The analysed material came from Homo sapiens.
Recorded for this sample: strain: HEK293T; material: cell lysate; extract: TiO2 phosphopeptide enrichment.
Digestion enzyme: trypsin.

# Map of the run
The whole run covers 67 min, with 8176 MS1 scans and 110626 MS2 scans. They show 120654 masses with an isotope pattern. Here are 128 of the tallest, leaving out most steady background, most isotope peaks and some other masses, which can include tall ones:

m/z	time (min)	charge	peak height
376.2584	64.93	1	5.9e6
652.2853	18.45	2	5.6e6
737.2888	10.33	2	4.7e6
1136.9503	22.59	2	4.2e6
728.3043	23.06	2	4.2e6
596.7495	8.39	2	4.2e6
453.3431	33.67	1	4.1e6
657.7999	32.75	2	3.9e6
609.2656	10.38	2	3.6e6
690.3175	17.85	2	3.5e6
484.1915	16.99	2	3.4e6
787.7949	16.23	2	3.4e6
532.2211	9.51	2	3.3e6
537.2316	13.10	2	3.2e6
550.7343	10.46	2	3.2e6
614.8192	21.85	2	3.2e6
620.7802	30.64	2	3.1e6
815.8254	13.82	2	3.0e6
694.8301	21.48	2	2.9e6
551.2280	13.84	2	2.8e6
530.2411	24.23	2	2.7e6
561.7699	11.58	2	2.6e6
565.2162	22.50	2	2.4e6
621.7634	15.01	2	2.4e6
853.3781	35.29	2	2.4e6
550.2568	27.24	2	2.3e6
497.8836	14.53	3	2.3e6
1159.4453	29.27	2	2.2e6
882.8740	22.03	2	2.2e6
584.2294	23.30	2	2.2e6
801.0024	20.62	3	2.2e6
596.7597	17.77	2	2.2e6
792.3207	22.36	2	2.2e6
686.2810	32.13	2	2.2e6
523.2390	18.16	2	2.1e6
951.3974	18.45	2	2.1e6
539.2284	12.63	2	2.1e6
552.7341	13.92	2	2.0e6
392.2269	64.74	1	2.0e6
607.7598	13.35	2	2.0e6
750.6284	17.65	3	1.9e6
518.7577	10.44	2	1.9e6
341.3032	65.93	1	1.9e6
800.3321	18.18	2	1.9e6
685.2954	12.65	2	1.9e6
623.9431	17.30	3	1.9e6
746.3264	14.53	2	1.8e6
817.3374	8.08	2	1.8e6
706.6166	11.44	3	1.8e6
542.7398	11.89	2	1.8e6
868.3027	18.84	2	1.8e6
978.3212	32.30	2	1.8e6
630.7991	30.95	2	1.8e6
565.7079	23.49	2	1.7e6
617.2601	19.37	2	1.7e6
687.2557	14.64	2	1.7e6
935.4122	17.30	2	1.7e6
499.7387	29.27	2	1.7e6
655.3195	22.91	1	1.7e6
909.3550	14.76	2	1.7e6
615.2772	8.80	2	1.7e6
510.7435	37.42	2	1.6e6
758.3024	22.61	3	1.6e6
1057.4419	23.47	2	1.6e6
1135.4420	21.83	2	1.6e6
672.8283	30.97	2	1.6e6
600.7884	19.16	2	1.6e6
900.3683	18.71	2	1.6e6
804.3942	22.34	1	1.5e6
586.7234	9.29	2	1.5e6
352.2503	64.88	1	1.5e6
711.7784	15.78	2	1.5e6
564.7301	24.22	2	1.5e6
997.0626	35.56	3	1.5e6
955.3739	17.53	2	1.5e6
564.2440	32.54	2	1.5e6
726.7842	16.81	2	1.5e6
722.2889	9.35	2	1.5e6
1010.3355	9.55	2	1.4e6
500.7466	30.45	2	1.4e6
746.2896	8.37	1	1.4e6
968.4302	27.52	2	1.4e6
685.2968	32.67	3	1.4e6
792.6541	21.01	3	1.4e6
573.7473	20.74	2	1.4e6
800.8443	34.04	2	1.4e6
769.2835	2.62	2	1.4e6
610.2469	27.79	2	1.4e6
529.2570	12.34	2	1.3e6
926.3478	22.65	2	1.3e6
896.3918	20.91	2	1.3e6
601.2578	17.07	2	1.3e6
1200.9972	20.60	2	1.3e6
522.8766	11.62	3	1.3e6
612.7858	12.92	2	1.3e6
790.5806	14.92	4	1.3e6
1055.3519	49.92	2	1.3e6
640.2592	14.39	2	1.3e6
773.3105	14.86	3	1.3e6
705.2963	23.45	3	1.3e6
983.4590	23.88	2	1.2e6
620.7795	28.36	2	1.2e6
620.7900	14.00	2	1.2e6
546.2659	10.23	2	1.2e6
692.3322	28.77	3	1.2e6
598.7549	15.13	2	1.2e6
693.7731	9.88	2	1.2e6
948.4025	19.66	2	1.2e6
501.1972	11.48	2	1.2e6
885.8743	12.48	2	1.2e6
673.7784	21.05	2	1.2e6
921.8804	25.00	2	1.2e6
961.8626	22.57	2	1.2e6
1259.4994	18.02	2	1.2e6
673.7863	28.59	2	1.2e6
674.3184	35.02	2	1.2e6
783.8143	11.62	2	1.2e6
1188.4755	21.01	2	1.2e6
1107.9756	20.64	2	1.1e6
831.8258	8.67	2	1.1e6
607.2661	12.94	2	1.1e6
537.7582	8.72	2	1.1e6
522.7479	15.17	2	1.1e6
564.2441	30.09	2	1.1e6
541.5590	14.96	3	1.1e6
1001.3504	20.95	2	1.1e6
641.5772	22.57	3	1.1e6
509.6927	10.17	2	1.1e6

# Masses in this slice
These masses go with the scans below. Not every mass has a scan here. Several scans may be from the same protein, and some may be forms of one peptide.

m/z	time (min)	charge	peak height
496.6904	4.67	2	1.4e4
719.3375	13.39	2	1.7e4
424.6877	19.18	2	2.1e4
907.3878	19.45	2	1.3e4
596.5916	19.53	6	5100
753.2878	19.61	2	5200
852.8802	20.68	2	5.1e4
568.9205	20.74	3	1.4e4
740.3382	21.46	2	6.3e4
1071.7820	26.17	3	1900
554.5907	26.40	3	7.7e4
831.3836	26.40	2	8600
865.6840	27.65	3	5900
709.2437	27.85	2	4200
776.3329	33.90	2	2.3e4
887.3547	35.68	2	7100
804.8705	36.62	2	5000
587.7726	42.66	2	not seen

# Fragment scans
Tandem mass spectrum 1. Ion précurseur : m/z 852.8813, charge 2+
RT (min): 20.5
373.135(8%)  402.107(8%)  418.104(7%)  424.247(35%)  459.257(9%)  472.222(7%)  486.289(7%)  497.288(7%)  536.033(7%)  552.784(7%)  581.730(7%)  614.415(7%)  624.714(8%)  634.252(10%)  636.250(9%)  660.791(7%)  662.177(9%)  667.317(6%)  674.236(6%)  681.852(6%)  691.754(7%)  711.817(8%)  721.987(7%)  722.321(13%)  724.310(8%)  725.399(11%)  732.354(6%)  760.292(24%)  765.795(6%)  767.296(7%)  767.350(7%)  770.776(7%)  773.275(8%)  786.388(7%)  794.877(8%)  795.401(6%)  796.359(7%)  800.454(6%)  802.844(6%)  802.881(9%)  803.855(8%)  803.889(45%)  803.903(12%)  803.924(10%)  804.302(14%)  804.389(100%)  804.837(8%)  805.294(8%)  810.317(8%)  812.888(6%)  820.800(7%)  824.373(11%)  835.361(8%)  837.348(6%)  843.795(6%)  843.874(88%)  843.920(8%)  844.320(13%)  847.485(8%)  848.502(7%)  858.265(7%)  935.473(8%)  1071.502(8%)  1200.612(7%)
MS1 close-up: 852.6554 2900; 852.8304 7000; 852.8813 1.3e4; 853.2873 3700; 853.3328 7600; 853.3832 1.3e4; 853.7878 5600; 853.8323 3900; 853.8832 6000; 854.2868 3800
Interpretation: EDQFNGS(ph)PPRPQPR, 90%
Protein: Protein virilizer homolog (VIRMA, Q69YN4)
Fragment ions: 373.14 (b_3), 424.25 (y_7^2), 497.29 (y_4), 634.25 (b_5), 674.24 (b_6-17), 681.85 (y_12-98^2), 722.32 (y_12-17^2), 760.29 (b_7-98), 803.89 (precursor-98^2), 843.87 (precursor-18^2), 847.49 (y_7), 858.27 (b_7), 1071.50 (y_9)

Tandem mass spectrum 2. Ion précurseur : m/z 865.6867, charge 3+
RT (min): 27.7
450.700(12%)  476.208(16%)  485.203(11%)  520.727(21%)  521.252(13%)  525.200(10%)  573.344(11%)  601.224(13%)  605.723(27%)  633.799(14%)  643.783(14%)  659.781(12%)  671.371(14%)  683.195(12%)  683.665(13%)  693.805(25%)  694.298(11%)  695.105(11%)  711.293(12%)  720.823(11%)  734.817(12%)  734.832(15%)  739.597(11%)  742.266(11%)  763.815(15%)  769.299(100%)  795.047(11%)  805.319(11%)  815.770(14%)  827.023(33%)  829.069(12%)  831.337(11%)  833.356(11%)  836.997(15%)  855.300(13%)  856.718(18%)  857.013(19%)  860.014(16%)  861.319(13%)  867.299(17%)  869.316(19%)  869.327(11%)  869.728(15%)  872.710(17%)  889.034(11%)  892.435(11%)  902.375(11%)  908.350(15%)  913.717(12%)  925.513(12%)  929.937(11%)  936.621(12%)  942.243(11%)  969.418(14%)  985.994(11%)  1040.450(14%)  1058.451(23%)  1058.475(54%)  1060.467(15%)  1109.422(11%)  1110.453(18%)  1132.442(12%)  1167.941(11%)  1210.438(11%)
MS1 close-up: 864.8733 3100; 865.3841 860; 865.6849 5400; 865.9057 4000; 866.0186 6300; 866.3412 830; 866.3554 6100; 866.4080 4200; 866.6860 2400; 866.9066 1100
Interpretation: HTGMASIDSSAPETTS(ph)DSS(ph)PTLSR, 15%; alternatively HTGMASIDSSAPETTSDS(ph)S(ph)PTLSR, 15%; alternatively HTGMASIDSSAPETT(ph)SDSS(ph)PTLSR, 15%
The peaks do not settle the modification site.
Protein: Zinc finger SWIM domain-containing protein 8 (ZSWIM8, A7E2V4), if the peptide is right
Fragment ions under the best match: 450.70 (b_9^2), 485.20 (b_10-18^2), 520.73 (b_11-18^2), 573.34 (y_5), 605.72 (y_10^2), 734.82 (b_15-18^2), 769.30 (y_13^2), 860.01 (precursor-17^3), 969.42 (b_10-18), 1040.45 (b_11-18), 1058.45 (b_11), 1210.44 (y_10)

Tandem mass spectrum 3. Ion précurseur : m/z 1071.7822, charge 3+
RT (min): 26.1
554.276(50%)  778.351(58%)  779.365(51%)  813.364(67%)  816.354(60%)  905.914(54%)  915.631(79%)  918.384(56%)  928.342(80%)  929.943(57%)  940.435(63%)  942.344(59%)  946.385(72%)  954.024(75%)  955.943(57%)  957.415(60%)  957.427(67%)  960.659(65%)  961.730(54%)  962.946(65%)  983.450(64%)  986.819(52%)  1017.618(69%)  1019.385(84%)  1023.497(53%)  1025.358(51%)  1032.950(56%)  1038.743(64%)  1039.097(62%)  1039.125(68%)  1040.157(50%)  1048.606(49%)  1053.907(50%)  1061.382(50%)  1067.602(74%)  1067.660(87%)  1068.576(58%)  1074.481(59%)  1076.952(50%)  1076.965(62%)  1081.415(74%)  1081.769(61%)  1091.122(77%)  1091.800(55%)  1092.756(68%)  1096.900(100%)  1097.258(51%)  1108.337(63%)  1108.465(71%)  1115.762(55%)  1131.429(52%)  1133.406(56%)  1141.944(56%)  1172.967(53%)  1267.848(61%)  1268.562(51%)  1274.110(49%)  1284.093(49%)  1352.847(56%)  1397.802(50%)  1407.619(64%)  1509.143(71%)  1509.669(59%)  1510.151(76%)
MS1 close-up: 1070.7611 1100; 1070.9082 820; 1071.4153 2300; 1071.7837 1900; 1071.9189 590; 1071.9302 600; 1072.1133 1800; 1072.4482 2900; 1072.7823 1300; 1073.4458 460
Interpretation: S(ph)HMSGS(ph)PGPGGSNTAPSTPVIGGSDKPGMEEK, 15%; alternatively S(ph)HMSGSPGPGGSNTAPSTPVIGGS(ph)DKPGMEEK, 5%; alternatively S(ph)HMSGSPGPGGSNTAPS(ph)TPVIGGSDKPGMEEK, 5%
The peaks do not settle the modification site.
Protein: Extended synaptotagmin-2 (ESYT2, A0FGR8), if the peptide is right
Fragment ions under the best match: 1039.13 (precursor-98^3)

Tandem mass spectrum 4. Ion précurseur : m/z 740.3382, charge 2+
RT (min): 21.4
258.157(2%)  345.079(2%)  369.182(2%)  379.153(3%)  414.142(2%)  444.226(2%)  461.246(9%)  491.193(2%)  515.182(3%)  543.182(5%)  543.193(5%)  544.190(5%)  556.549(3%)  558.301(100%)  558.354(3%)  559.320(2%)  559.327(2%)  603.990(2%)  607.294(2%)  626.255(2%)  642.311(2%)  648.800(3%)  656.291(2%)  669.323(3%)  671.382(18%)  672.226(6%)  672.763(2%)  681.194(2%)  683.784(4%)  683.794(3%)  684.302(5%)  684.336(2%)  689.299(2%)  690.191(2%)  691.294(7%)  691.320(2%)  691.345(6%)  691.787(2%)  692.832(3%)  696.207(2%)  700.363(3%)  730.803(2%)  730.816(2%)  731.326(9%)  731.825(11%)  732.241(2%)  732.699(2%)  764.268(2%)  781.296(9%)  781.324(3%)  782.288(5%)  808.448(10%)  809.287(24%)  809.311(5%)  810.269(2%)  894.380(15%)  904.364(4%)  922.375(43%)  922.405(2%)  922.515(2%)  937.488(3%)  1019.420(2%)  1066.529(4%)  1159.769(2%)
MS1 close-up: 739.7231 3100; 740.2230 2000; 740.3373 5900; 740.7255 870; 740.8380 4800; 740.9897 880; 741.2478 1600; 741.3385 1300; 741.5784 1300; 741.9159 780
Interpretation: LGY(ph)EEHIPGQTR, 99%
Protein: Clustered mitochondria protein homolog (CLUH, O75153)
Fragment ions: 258.16 (y_2-18), 414.14 (b_3), 444.23 (y_4-17), 461.25 (y_4), 543.18 (b_4), 558.30 (y_5), 671.38 (y_6), 672.23 (b_5), 683.79 (y_11^2), 684.30 (y_11^2 isotope), 691.35 (precursor-98^2), 731.33 (precursor-18^2), 731.83 (precursor-17^2), 781.30 (a_6), 808.45 (y_7), 809.29 (b_6), 894.38 (a_7), 904.36 (b_7-18), 922.38 (b_7), 937.49 (y_8), 1019.42 (b_8), 1066.53 (y_9)

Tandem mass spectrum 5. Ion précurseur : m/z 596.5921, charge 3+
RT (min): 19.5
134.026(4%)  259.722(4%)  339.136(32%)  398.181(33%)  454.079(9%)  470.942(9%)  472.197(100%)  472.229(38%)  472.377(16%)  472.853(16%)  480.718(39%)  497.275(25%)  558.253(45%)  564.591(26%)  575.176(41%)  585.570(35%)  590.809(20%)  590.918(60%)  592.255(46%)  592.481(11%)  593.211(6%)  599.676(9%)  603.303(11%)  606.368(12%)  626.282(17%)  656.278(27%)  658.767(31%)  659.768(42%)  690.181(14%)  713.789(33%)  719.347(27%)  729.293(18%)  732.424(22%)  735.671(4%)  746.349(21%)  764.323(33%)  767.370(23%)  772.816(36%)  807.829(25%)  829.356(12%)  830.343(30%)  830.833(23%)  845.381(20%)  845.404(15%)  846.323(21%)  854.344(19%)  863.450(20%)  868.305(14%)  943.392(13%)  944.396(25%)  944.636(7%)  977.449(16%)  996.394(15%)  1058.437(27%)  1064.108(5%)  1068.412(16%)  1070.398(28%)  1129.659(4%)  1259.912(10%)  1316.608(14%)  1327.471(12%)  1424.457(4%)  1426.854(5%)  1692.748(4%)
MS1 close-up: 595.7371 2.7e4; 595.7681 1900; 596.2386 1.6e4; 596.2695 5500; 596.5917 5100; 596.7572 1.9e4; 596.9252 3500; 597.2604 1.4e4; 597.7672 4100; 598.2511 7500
Interpretation: KDEVC(cam)VNPY(ph)HYQR, 98%
Protein: Mothers against decapentaplegic homolog 2 (SMAD2, Q15796) (or a close relative)
Fragment ions: 472.20 (y_6^2), 590.92 (precursor-17^3), 603.30 (y_4), 658.77 (y_9^2), 764.32 (y_11-17^2), 772.82 (y_11^2), 830.34 (y_12^2), 845.38 (b_7), 846.32 (y_5), 943.39 (y_6)

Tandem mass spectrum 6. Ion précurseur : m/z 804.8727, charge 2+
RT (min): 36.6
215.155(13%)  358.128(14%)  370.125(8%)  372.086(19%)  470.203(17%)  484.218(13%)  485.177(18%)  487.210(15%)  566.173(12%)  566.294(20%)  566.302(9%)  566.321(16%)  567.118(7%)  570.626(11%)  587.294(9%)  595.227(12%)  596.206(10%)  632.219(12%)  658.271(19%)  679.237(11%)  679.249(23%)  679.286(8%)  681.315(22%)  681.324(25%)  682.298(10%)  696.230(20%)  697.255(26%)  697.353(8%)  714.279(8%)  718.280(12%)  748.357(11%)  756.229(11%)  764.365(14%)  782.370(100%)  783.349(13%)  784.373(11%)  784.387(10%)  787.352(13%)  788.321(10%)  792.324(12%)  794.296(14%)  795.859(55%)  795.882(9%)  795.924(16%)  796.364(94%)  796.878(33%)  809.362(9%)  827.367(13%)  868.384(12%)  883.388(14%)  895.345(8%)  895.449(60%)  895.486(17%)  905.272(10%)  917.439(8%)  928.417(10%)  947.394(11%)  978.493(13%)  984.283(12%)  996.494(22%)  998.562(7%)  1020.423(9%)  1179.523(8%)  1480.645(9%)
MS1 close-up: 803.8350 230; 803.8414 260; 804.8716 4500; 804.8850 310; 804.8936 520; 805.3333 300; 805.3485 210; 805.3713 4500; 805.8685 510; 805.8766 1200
Interpretation: QLY(ph)QTLTDYDIR, 99%
Protein: Casein kinase II subunit alpha (CSNK2A1, P68400) (or a close relative)
Fragment ions: 485.18 (b_3), 566.29 (y_4), 595.23 (b_4-18), 596.21 (b_4-17), 681.32 (y_5), 697.26 (b_5-17), 714.28 (b_5), 764.37 (y_6-18), 782.37 (y_6), 795.86 (precursor-18^2), 796.36 (precursor-17^2), 809.36 (b_6-18), 827.37 (b_6), 895.45 (y_7), 928.42 (b_7), 978.49 (y_8-18), 996.49 (y_8), 1480.65 (y_11)

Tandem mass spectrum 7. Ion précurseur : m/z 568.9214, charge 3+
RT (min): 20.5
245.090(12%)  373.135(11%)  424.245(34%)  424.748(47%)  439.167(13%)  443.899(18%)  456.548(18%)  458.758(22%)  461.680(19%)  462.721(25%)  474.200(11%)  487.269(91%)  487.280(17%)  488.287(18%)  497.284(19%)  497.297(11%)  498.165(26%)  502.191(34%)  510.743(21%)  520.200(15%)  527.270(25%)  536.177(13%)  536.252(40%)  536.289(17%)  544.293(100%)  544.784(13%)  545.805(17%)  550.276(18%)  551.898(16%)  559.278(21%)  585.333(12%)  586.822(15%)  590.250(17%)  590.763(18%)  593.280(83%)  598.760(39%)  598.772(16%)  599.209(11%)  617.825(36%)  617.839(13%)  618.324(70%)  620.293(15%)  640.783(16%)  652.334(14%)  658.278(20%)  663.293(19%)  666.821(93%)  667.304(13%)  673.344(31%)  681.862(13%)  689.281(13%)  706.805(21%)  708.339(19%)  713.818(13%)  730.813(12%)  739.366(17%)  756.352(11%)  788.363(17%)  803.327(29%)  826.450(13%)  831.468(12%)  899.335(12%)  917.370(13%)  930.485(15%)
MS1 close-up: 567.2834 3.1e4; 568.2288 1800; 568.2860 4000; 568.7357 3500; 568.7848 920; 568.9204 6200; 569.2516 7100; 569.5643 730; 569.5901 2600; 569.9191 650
Same neutral mass as scan 1, in a different charge state and at about the same time. Shared peaks include scan 1's b_3, y_4 and y_7^2.
Interpretation: EDQFNGS(ph)PPRPQPR, 99%
Protein: Protein virilizer homolog (VIRMA, Q69YN4)
Fragment ions: 373.14 (b_3), 424.25 (y_7^2), 458.76 (y_8-98^2), 487.27 (y_9-98^2), 497.28 (y_4), 502.19 (b_4-18), 520.20 (b_4), 536.25 (y_9^2), 544.29 (y_10-98^2), 593.28 (y_10^2), 617.83 (y_11-98^2), 666.82 (y_11^2), 681.86 (y_12-98^2), 739.37 (y_13-98^2), 788.36 (y_13^2)

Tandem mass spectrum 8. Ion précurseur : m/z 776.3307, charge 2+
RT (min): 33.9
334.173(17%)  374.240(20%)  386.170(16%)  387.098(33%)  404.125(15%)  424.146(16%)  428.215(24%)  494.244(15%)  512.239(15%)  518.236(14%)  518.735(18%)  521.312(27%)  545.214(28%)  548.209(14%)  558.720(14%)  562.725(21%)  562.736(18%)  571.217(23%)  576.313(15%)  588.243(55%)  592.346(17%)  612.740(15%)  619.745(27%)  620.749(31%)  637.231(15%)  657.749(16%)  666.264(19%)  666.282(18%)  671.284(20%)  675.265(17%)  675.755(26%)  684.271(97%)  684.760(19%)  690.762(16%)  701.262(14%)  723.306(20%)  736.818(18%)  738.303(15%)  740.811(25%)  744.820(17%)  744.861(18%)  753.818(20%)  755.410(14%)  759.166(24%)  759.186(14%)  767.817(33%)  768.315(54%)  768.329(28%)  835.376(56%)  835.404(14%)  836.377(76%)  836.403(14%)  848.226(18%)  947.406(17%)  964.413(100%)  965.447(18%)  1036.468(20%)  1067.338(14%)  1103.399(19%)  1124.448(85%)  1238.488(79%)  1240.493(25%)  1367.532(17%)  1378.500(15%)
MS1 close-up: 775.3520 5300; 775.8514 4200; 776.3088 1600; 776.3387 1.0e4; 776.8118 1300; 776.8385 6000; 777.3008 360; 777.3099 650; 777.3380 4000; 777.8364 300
Interpretation: AIENC(cam)EY(ph)AFNLK, 99%
Protein: Mothers against decapentaplegic homolog 2 (SMAD2, Q15796)
Fragment ions: 374.24 (y_3), 404.13 (ENC(cam) internal), 428.22 (b_4), 521.31 (y_4), 562.73 (y_8^2), 571.22 (b_5-17), 588.24 (b_5), 592.35 (y_5), 619.75 (y_9^2), 675.27 (y_10-18^2), 675.76 (y_10-17^2), 684.27 (y_10^2), 740.81 (y_11^2), 767.82 (precursor-17^2), 768.32 (precursor-17^2 isotope), 835.38 (y_6), 964.41 (y_7), 1124.45 (y_8), 1238.49 (y_9), 1367.53 (y_10)

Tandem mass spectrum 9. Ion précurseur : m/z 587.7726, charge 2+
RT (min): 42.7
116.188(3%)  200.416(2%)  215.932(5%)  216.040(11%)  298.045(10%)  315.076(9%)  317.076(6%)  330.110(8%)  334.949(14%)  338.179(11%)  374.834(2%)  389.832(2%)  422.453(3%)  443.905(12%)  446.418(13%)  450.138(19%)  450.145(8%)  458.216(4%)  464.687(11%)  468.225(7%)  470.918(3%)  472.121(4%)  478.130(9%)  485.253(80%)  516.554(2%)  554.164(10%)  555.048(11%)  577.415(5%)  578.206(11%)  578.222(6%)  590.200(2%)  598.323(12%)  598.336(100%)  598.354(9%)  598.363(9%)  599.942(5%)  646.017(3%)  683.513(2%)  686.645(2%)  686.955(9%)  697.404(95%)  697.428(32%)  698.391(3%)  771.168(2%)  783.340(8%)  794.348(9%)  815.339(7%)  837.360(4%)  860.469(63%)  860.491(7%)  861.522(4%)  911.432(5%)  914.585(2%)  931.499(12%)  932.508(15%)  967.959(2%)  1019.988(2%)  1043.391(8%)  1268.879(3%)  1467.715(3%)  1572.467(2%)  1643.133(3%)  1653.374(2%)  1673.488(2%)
Interpretation: Y(ph)AYVLFYR, 99%
Protein: Isoform 3 of Ubiquitin carboxyl-terminal hydrolase 19 (USP19, O94966-3) (or a close relative)
Fragment ions: 216.04 (a_1), 315.08 (b_2), 338.18 (y_2), 450.15 (a_3), 468.23 (y_3-17), 478.13 (b_3), 485.25 (y_3), 598.34 (y_4), 697.40 (y_5), 837.36 (b_6), 860.47 (y_6), 931.50 (y_7)

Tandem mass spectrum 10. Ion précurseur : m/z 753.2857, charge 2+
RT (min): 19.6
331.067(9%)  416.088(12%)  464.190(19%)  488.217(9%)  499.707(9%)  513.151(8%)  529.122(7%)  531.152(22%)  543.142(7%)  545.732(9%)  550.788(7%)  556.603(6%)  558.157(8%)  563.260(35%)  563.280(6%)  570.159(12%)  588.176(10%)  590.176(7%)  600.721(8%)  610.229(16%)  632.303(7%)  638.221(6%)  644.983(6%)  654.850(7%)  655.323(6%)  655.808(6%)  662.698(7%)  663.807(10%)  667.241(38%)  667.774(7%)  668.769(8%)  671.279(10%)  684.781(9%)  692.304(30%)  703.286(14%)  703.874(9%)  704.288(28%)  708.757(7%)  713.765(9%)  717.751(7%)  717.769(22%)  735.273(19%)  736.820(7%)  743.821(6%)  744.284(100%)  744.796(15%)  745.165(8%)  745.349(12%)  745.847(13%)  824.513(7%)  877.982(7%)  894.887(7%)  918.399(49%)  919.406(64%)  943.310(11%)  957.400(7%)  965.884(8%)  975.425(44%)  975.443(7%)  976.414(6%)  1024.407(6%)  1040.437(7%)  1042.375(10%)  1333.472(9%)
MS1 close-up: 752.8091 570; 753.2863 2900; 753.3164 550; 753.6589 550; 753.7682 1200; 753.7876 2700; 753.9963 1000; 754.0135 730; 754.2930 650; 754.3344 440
Interpretation: ATDY(ph)GPEEVC(cam)ER, 99%
Protein: TSC22 domain family protein 2 (TSC22D2, O75157)
Fragment ions: 416.09 (DY(ph)G internal), 464.19 (y_3), 488.22 (y_8^2), 531.15 (b_4), 563.26 (y_4), 570.16 (b_5-18), 588.18 (b_5), 600.72 (y_9-18^2), 667.24 (y_10^2), 692.30 (y_5), 704.29 (precursor-98^2), 708.76 (y_11-18^2), 717.77 (y_11^2), 744.28 (precursor-18^2), 918.40 (y_7), 943.31 (b_8), 957.40 (y_8-18), 975.43 (y_8), 1042.38 (b_9), 1333.47 (y_10)

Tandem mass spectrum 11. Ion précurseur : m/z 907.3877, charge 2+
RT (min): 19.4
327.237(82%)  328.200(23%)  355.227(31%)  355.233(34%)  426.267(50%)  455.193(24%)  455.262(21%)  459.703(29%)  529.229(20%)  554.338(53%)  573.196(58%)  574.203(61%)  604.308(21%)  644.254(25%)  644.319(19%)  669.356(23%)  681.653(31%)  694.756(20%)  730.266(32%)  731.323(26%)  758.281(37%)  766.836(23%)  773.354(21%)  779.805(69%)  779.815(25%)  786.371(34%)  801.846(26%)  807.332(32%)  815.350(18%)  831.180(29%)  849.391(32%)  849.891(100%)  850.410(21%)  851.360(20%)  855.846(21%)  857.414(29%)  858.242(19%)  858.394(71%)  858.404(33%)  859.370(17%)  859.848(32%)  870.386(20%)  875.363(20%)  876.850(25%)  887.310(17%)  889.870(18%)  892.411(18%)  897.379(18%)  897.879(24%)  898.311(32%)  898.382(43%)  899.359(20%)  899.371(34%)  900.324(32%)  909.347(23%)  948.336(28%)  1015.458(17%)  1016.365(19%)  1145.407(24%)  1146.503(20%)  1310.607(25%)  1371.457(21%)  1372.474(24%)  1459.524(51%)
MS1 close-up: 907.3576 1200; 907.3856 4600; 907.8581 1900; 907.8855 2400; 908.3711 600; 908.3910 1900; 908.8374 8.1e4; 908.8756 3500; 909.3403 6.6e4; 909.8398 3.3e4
Interpretation: LAAVAQDEEENASRSS(ph)G, 45%; alternatively LAAVAQDEEENASRS(ph)SG, 40%; alternatively LAAVAQDEEENAS(ph)RSSG, 15%
The peaks do not settle the modification site.
Protein: RANBP2-like and GRIP domain-containing protein 5/6 (RGPD5, Q99666)
Fragment ions under the best match: 327.24 (a_4), 355.23 (b_4), 426.27 (b_5), 459.70 (y_9-98^2), 554.34 (b_6), 573.20 (y_5), 669.36 (b_7), 694.76 (y_12^2), 730.27 (y_13^2), 758.28 (y_7), 779.81 (y_14^2), 786.37 (b_15^2), 801.85 (y_16-98^2), 858.39 (precursor-98^2), 887.31 (y_8), 898.38 (precursor-18^2), 1016.37 (y_9), 1145.41 (y_10), 1310.61 (b_13-18), 1371.46 (y_12-17), 1459.52 (y_13)

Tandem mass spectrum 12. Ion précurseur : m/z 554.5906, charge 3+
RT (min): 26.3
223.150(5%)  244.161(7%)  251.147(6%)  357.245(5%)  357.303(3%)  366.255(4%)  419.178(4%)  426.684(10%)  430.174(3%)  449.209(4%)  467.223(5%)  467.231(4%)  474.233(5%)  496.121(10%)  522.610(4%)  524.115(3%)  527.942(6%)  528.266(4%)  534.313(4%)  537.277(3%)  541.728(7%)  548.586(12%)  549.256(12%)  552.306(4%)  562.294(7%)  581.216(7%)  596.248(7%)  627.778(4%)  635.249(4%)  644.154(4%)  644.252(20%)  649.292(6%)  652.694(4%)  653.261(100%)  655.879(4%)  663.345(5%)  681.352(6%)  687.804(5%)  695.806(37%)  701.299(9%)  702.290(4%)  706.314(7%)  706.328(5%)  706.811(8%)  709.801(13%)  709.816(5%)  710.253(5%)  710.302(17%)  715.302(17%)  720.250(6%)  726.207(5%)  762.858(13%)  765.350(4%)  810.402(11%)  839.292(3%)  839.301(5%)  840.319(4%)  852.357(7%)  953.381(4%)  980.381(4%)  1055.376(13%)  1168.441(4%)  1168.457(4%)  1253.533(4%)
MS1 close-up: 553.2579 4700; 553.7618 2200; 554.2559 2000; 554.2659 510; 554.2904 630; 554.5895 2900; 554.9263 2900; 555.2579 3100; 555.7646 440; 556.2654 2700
Interpretation: HLDTLTEHY(ph)DIPK, 99%
Protein: Protein FAM32A (FAM32A, Q9Y421)
Fragment ions: 223.15 (a_2), 244.16 (y_2), 251.15 (b_2), 357.25 (y_3), 426.68 (y_6^2), 449.21 (b_4-18), 467.22 (b_4), 474.23 (b_8^2), 496.12 (HY(ph)D internal), 541.73 (y_8^2), 548.59 (precursor-18^3), 562.29 (b_5-18), 644.25 (b_10-18^2), 653.26 (b_10^2), 663.35 (b_6-18), 681.35 (b_6), 706.31 (y_11^2), 706.81 (y_11^2 isotope), 709.80 (b_11^2), 710.30 (b_11^2 isotope), 715.30 (y_5), 762.86 (y_12^2), 810.40 (b_7), 852.36 (y_6)

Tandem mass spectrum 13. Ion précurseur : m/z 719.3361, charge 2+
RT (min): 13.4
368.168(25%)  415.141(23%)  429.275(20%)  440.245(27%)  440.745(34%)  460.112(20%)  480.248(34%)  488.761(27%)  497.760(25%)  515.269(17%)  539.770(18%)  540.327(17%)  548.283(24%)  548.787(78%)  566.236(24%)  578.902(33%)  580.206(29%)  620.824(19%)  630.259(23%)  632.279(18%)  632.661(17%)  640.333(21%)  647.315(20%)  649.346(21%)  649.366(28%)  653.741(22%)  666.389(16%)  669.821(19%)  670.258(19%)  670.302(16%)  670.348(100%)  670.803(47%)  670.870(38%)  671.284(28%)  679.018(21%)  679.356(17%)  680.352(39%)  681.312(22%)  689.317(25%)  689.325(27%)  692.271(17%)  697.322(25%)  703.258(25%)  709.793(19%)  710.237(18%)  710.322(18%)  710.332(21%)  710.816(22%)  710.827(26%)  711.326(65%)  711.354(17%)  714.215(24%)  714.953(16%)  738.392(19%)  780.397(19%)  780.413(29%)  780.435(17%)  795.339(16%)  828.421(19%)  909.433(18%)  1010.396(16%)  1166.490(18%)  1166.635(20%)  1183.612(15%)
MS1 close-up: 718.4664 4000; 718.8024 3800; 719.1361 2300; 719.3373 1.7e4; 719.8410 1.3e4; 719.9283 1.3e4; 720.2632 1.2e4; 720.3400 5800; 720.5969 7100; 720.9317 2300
Interpretation: VY(ph)TDVNTHRPR, 95%
Protein: Casein kinase II subunit alpha (CSNK2A1, P68400) (or a close relative)
Fragment ions: 440.25 (y_7^2), 460.11 (Y(ph)TD internal), 488.76 (y_8-18^2), 497.76 (y_8^2), 539.77 (y_9-17^2), 548.28 (y_9^2), 632.28 (b_10^2), 649.35 (y_5-17), 666.39 (y_5), 670.35 (precursor-98^2), 710.33 (precursor-18^2), 710.83 (precursor-17^2), 780.41 (y_6), 1010.40 (b_8), 1166.49 (b_9)

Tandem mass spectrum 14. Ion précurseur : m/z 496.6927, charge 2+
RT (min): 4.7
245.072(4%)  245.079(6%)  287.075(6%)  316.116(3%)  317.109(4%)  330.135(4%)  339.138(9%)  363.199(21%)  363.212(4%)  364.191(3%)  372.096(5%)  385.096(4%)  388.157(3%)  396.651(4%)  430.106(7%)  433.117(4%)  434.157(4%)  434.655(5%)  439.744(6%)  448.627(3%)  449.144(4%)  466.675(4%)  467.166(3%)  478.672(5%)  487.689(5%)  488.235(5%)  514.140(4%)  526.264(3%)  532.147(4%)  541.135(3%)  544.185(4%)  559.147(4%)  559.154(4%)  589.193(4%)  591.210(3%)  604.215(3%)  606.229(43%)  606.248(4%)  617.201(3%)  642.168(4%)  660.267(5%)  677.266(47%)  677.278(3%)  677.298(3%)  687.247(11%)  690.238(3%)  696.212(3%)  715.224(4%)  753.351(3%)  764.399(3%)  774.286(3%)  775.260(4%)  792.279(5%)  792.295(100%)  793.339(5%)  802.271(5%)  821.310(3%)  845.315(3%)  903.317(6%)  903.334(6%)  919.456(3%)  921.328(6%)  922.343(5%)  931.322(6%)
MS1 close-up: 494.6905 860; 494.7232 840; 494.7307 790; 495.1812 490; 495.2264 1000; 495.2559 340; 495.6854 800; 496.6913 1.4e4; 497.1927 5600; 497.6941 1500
Interpretation: AEDAY(ph)TSR, 99%
Protein: Clustered mitochondria protein homolog (CLUH, O75153)
Fragment ions: 245.08 (ED internal), 316.12 (b_3), 330.14 (y_5-18^2), 339.14 (y_5^2), 363.20 (y_3), 396.65 (y_6^2), 487.69 (precursor-18^2), 559.15 (EDAY(ph) internal), 606.23 (y_4), 677.27 (y_5), 774.29 (y_6-18), 792.30 (y_6)

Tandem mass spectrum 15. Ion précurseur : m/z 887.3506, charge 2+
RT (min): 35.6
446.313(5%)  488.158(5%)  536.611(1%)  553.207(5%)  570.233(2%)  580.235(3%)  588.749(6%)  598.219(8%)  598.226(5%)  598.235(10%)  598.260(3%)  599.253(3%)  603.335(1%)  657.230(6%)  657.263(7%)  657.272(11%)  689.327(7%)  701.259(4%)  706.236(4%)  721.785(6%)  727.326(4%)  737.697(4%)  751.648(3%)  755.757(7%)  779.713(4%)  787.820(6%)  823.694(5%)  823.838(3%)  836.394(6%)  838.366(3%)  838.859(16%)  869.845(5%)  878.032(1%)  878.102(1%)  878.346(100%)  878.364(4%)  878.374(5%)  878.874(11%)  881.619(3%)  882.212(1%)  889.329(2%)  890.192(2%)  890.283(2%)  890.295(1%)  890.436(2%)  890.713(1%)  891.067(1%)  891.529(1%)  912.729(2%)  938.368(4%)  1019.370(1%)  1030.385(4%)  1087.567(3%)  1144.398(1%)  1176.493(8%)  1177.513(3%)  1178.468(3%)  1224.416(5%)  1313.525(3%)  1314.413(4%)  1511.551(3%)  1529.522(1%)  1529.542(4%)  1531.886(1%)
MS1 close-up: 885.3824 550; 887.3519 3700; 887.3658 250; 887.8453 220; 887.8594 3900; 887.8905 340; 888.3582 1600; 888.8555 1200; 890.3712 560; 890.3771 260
Interpretation: EAMEHPY(ph)FY(ph)TVVK, 30%
Protein: Casein kinase II subunit alpha (CSNK2A1, P68400) (or a close relative), if the peptide is right
Fragment ions: 488.16 (PY(ph)F internal), 570.23 (a_5), 580.24 (y_8-17^2), 588.75 (y_8^2), 598.23 (b_5), 657.27 (y_9^2), 689.33 (y_5), 706.24 (b_10-18^2), 721.79 (y_10^2), 755.76 (b_11-18^2), 836.39 (y_6), 838.37 (precursor-98^2), 878.35 (precursor-18^2), 1176.49 (y_8), 1313.53 (y_9)

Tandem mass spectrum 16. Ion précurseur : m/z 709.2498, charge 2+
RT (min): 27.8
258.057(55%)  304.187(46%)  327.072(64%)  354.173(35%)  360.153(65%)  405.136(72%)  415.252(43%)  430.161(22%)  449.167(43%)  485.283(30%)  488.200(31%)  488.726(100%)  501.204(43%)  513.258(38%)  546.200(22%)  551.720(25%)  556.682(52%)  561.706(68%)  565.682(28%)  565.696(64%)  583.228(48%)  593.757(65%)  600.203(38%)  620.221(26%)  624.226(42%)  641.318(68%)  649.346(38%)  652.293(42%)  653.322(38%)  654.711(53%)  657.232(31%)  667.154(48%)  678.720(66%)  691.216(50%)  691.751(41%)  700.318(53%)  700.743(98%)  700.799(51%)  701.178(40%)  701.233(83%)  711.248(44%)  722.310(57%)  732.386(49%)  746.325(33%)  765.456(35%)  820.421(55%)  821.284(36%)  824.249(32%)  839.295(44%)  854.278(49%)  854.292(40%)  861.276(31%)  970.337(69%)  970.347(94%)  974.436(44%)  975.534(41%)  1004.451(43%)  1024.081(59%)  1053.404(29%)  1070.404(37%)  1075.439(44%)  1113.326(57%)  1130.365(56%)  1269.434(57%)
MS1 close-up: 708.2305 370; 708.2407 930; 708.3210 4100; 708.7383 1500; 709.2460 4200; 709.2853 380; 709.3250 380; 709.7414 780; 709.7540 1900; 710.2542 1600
Interpretation: WTC(cam)MEY(ph)YER, 45%; alternatively WTC(cam)MEYY(ph)ER, 45%
The peaks do not settle the modification site.
Protein: TSC22 domain family protein 2 (TSC22D2, O75157)
Fragment ions under the best match: 430.16 (b_3-18), 556.68 (y_7-18^2), 565.68 (y_7^2), 700.74 (precursor-17^2), 821.28 (y_5-18), 839.30 (y_5), 970.34 (y_6), 1113.33 (y_7-17), 1130.37 (y_7)

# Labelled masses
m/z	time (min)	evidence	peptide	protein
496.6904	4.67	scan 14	AEDAY(ph)TSR	CLUH
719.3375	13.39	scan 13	VY(ph)TDVNTHRPR	CSNK2A1 (or a close relative)
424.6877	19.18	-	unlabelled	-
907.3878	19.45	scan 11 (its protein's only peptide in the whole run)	LAAVAQDEEENASRSS(ph)G (site uncertain)	RGPD5 (rests on one peptide)
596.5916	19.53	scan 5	KDEVC(cam)VNPY(ph)HYQR	SMAD2 (or a close relative)
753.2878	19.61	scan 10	ATDY(ph)GPEEVC(cam)ER	TSC22D2
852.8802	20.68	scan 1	EDQFNGS(ph)PPRPQPR	VIRMA
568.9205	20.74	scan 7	EDQFNGS(ph)PPRPQPR	VIRMA
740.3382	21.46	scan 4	LGY(ph)EEHIPGQTR	CLUH
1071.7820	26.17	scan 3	S(ph)HMSGS(ph)PGPGGSNTAPSTPVIGGSDKPGMEEK (only a guess)	ESYT2, if the peptide is right
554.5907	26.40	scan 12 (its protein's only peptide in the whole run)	HLDTLTEHY(ph)DIPK	FAM32A (rests on one peptide)
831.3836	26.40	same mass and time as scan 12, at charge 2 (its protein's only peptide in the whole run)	HLDTLTEHY(ph)DIPK	FAM32A (rests on one peptide)
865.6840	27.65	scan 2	HTGMASIDSSAPETTS(ph)DSS(ph)PTLSR (only a guess)	ZSWIM8, if the peptide is right
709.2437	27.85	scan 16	WTC(cam)MEY(ph)YER (site uncertain)	TSC22D2
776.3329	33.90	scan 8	AIENC(cam)EY(ph)AFNLK	SMAD2
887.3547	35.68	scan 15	EAMEHPY(ph)FY(ph)TVVK (only a guess)	CSNK2A1 (or a close relative), if the peptide is right
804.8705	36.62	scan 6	QLY(ph)QTLTDYDIR	CSNK2A1 (or a close relative)
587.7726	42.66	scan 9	Y(ph)AYVLFYR	USP19 (or a close relative)

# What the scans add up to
- Scans 4 and 14: 2 peptides of Clustered mitochondria protein homolog (CLUH, O75153). These scans cover residues 336-355 of its 1309 residues.
- Scans 5 and 8: 2 peptides of Mothers against decapentaplegic homolog 2 (SMAD2, Q15796). These scans cover residues 145-169 of its 467 residues. 1 of the peptides could also come from a close relative.
- Scans 6 and 13: 2 peptides of Casein kinase II subunit alpha (CSNK2A1, P68400). These scans cover residues 11-21 and 123-134 of its 391 residues. Each could also come from a close relative. Scan 15 may belong here too.
- Scans 10 and 16: 2 peptides of TSC22 domain family protein 2 (TSC22D2, O75157). These scans cover residues 54-65 and 180-188 of its 780 residues.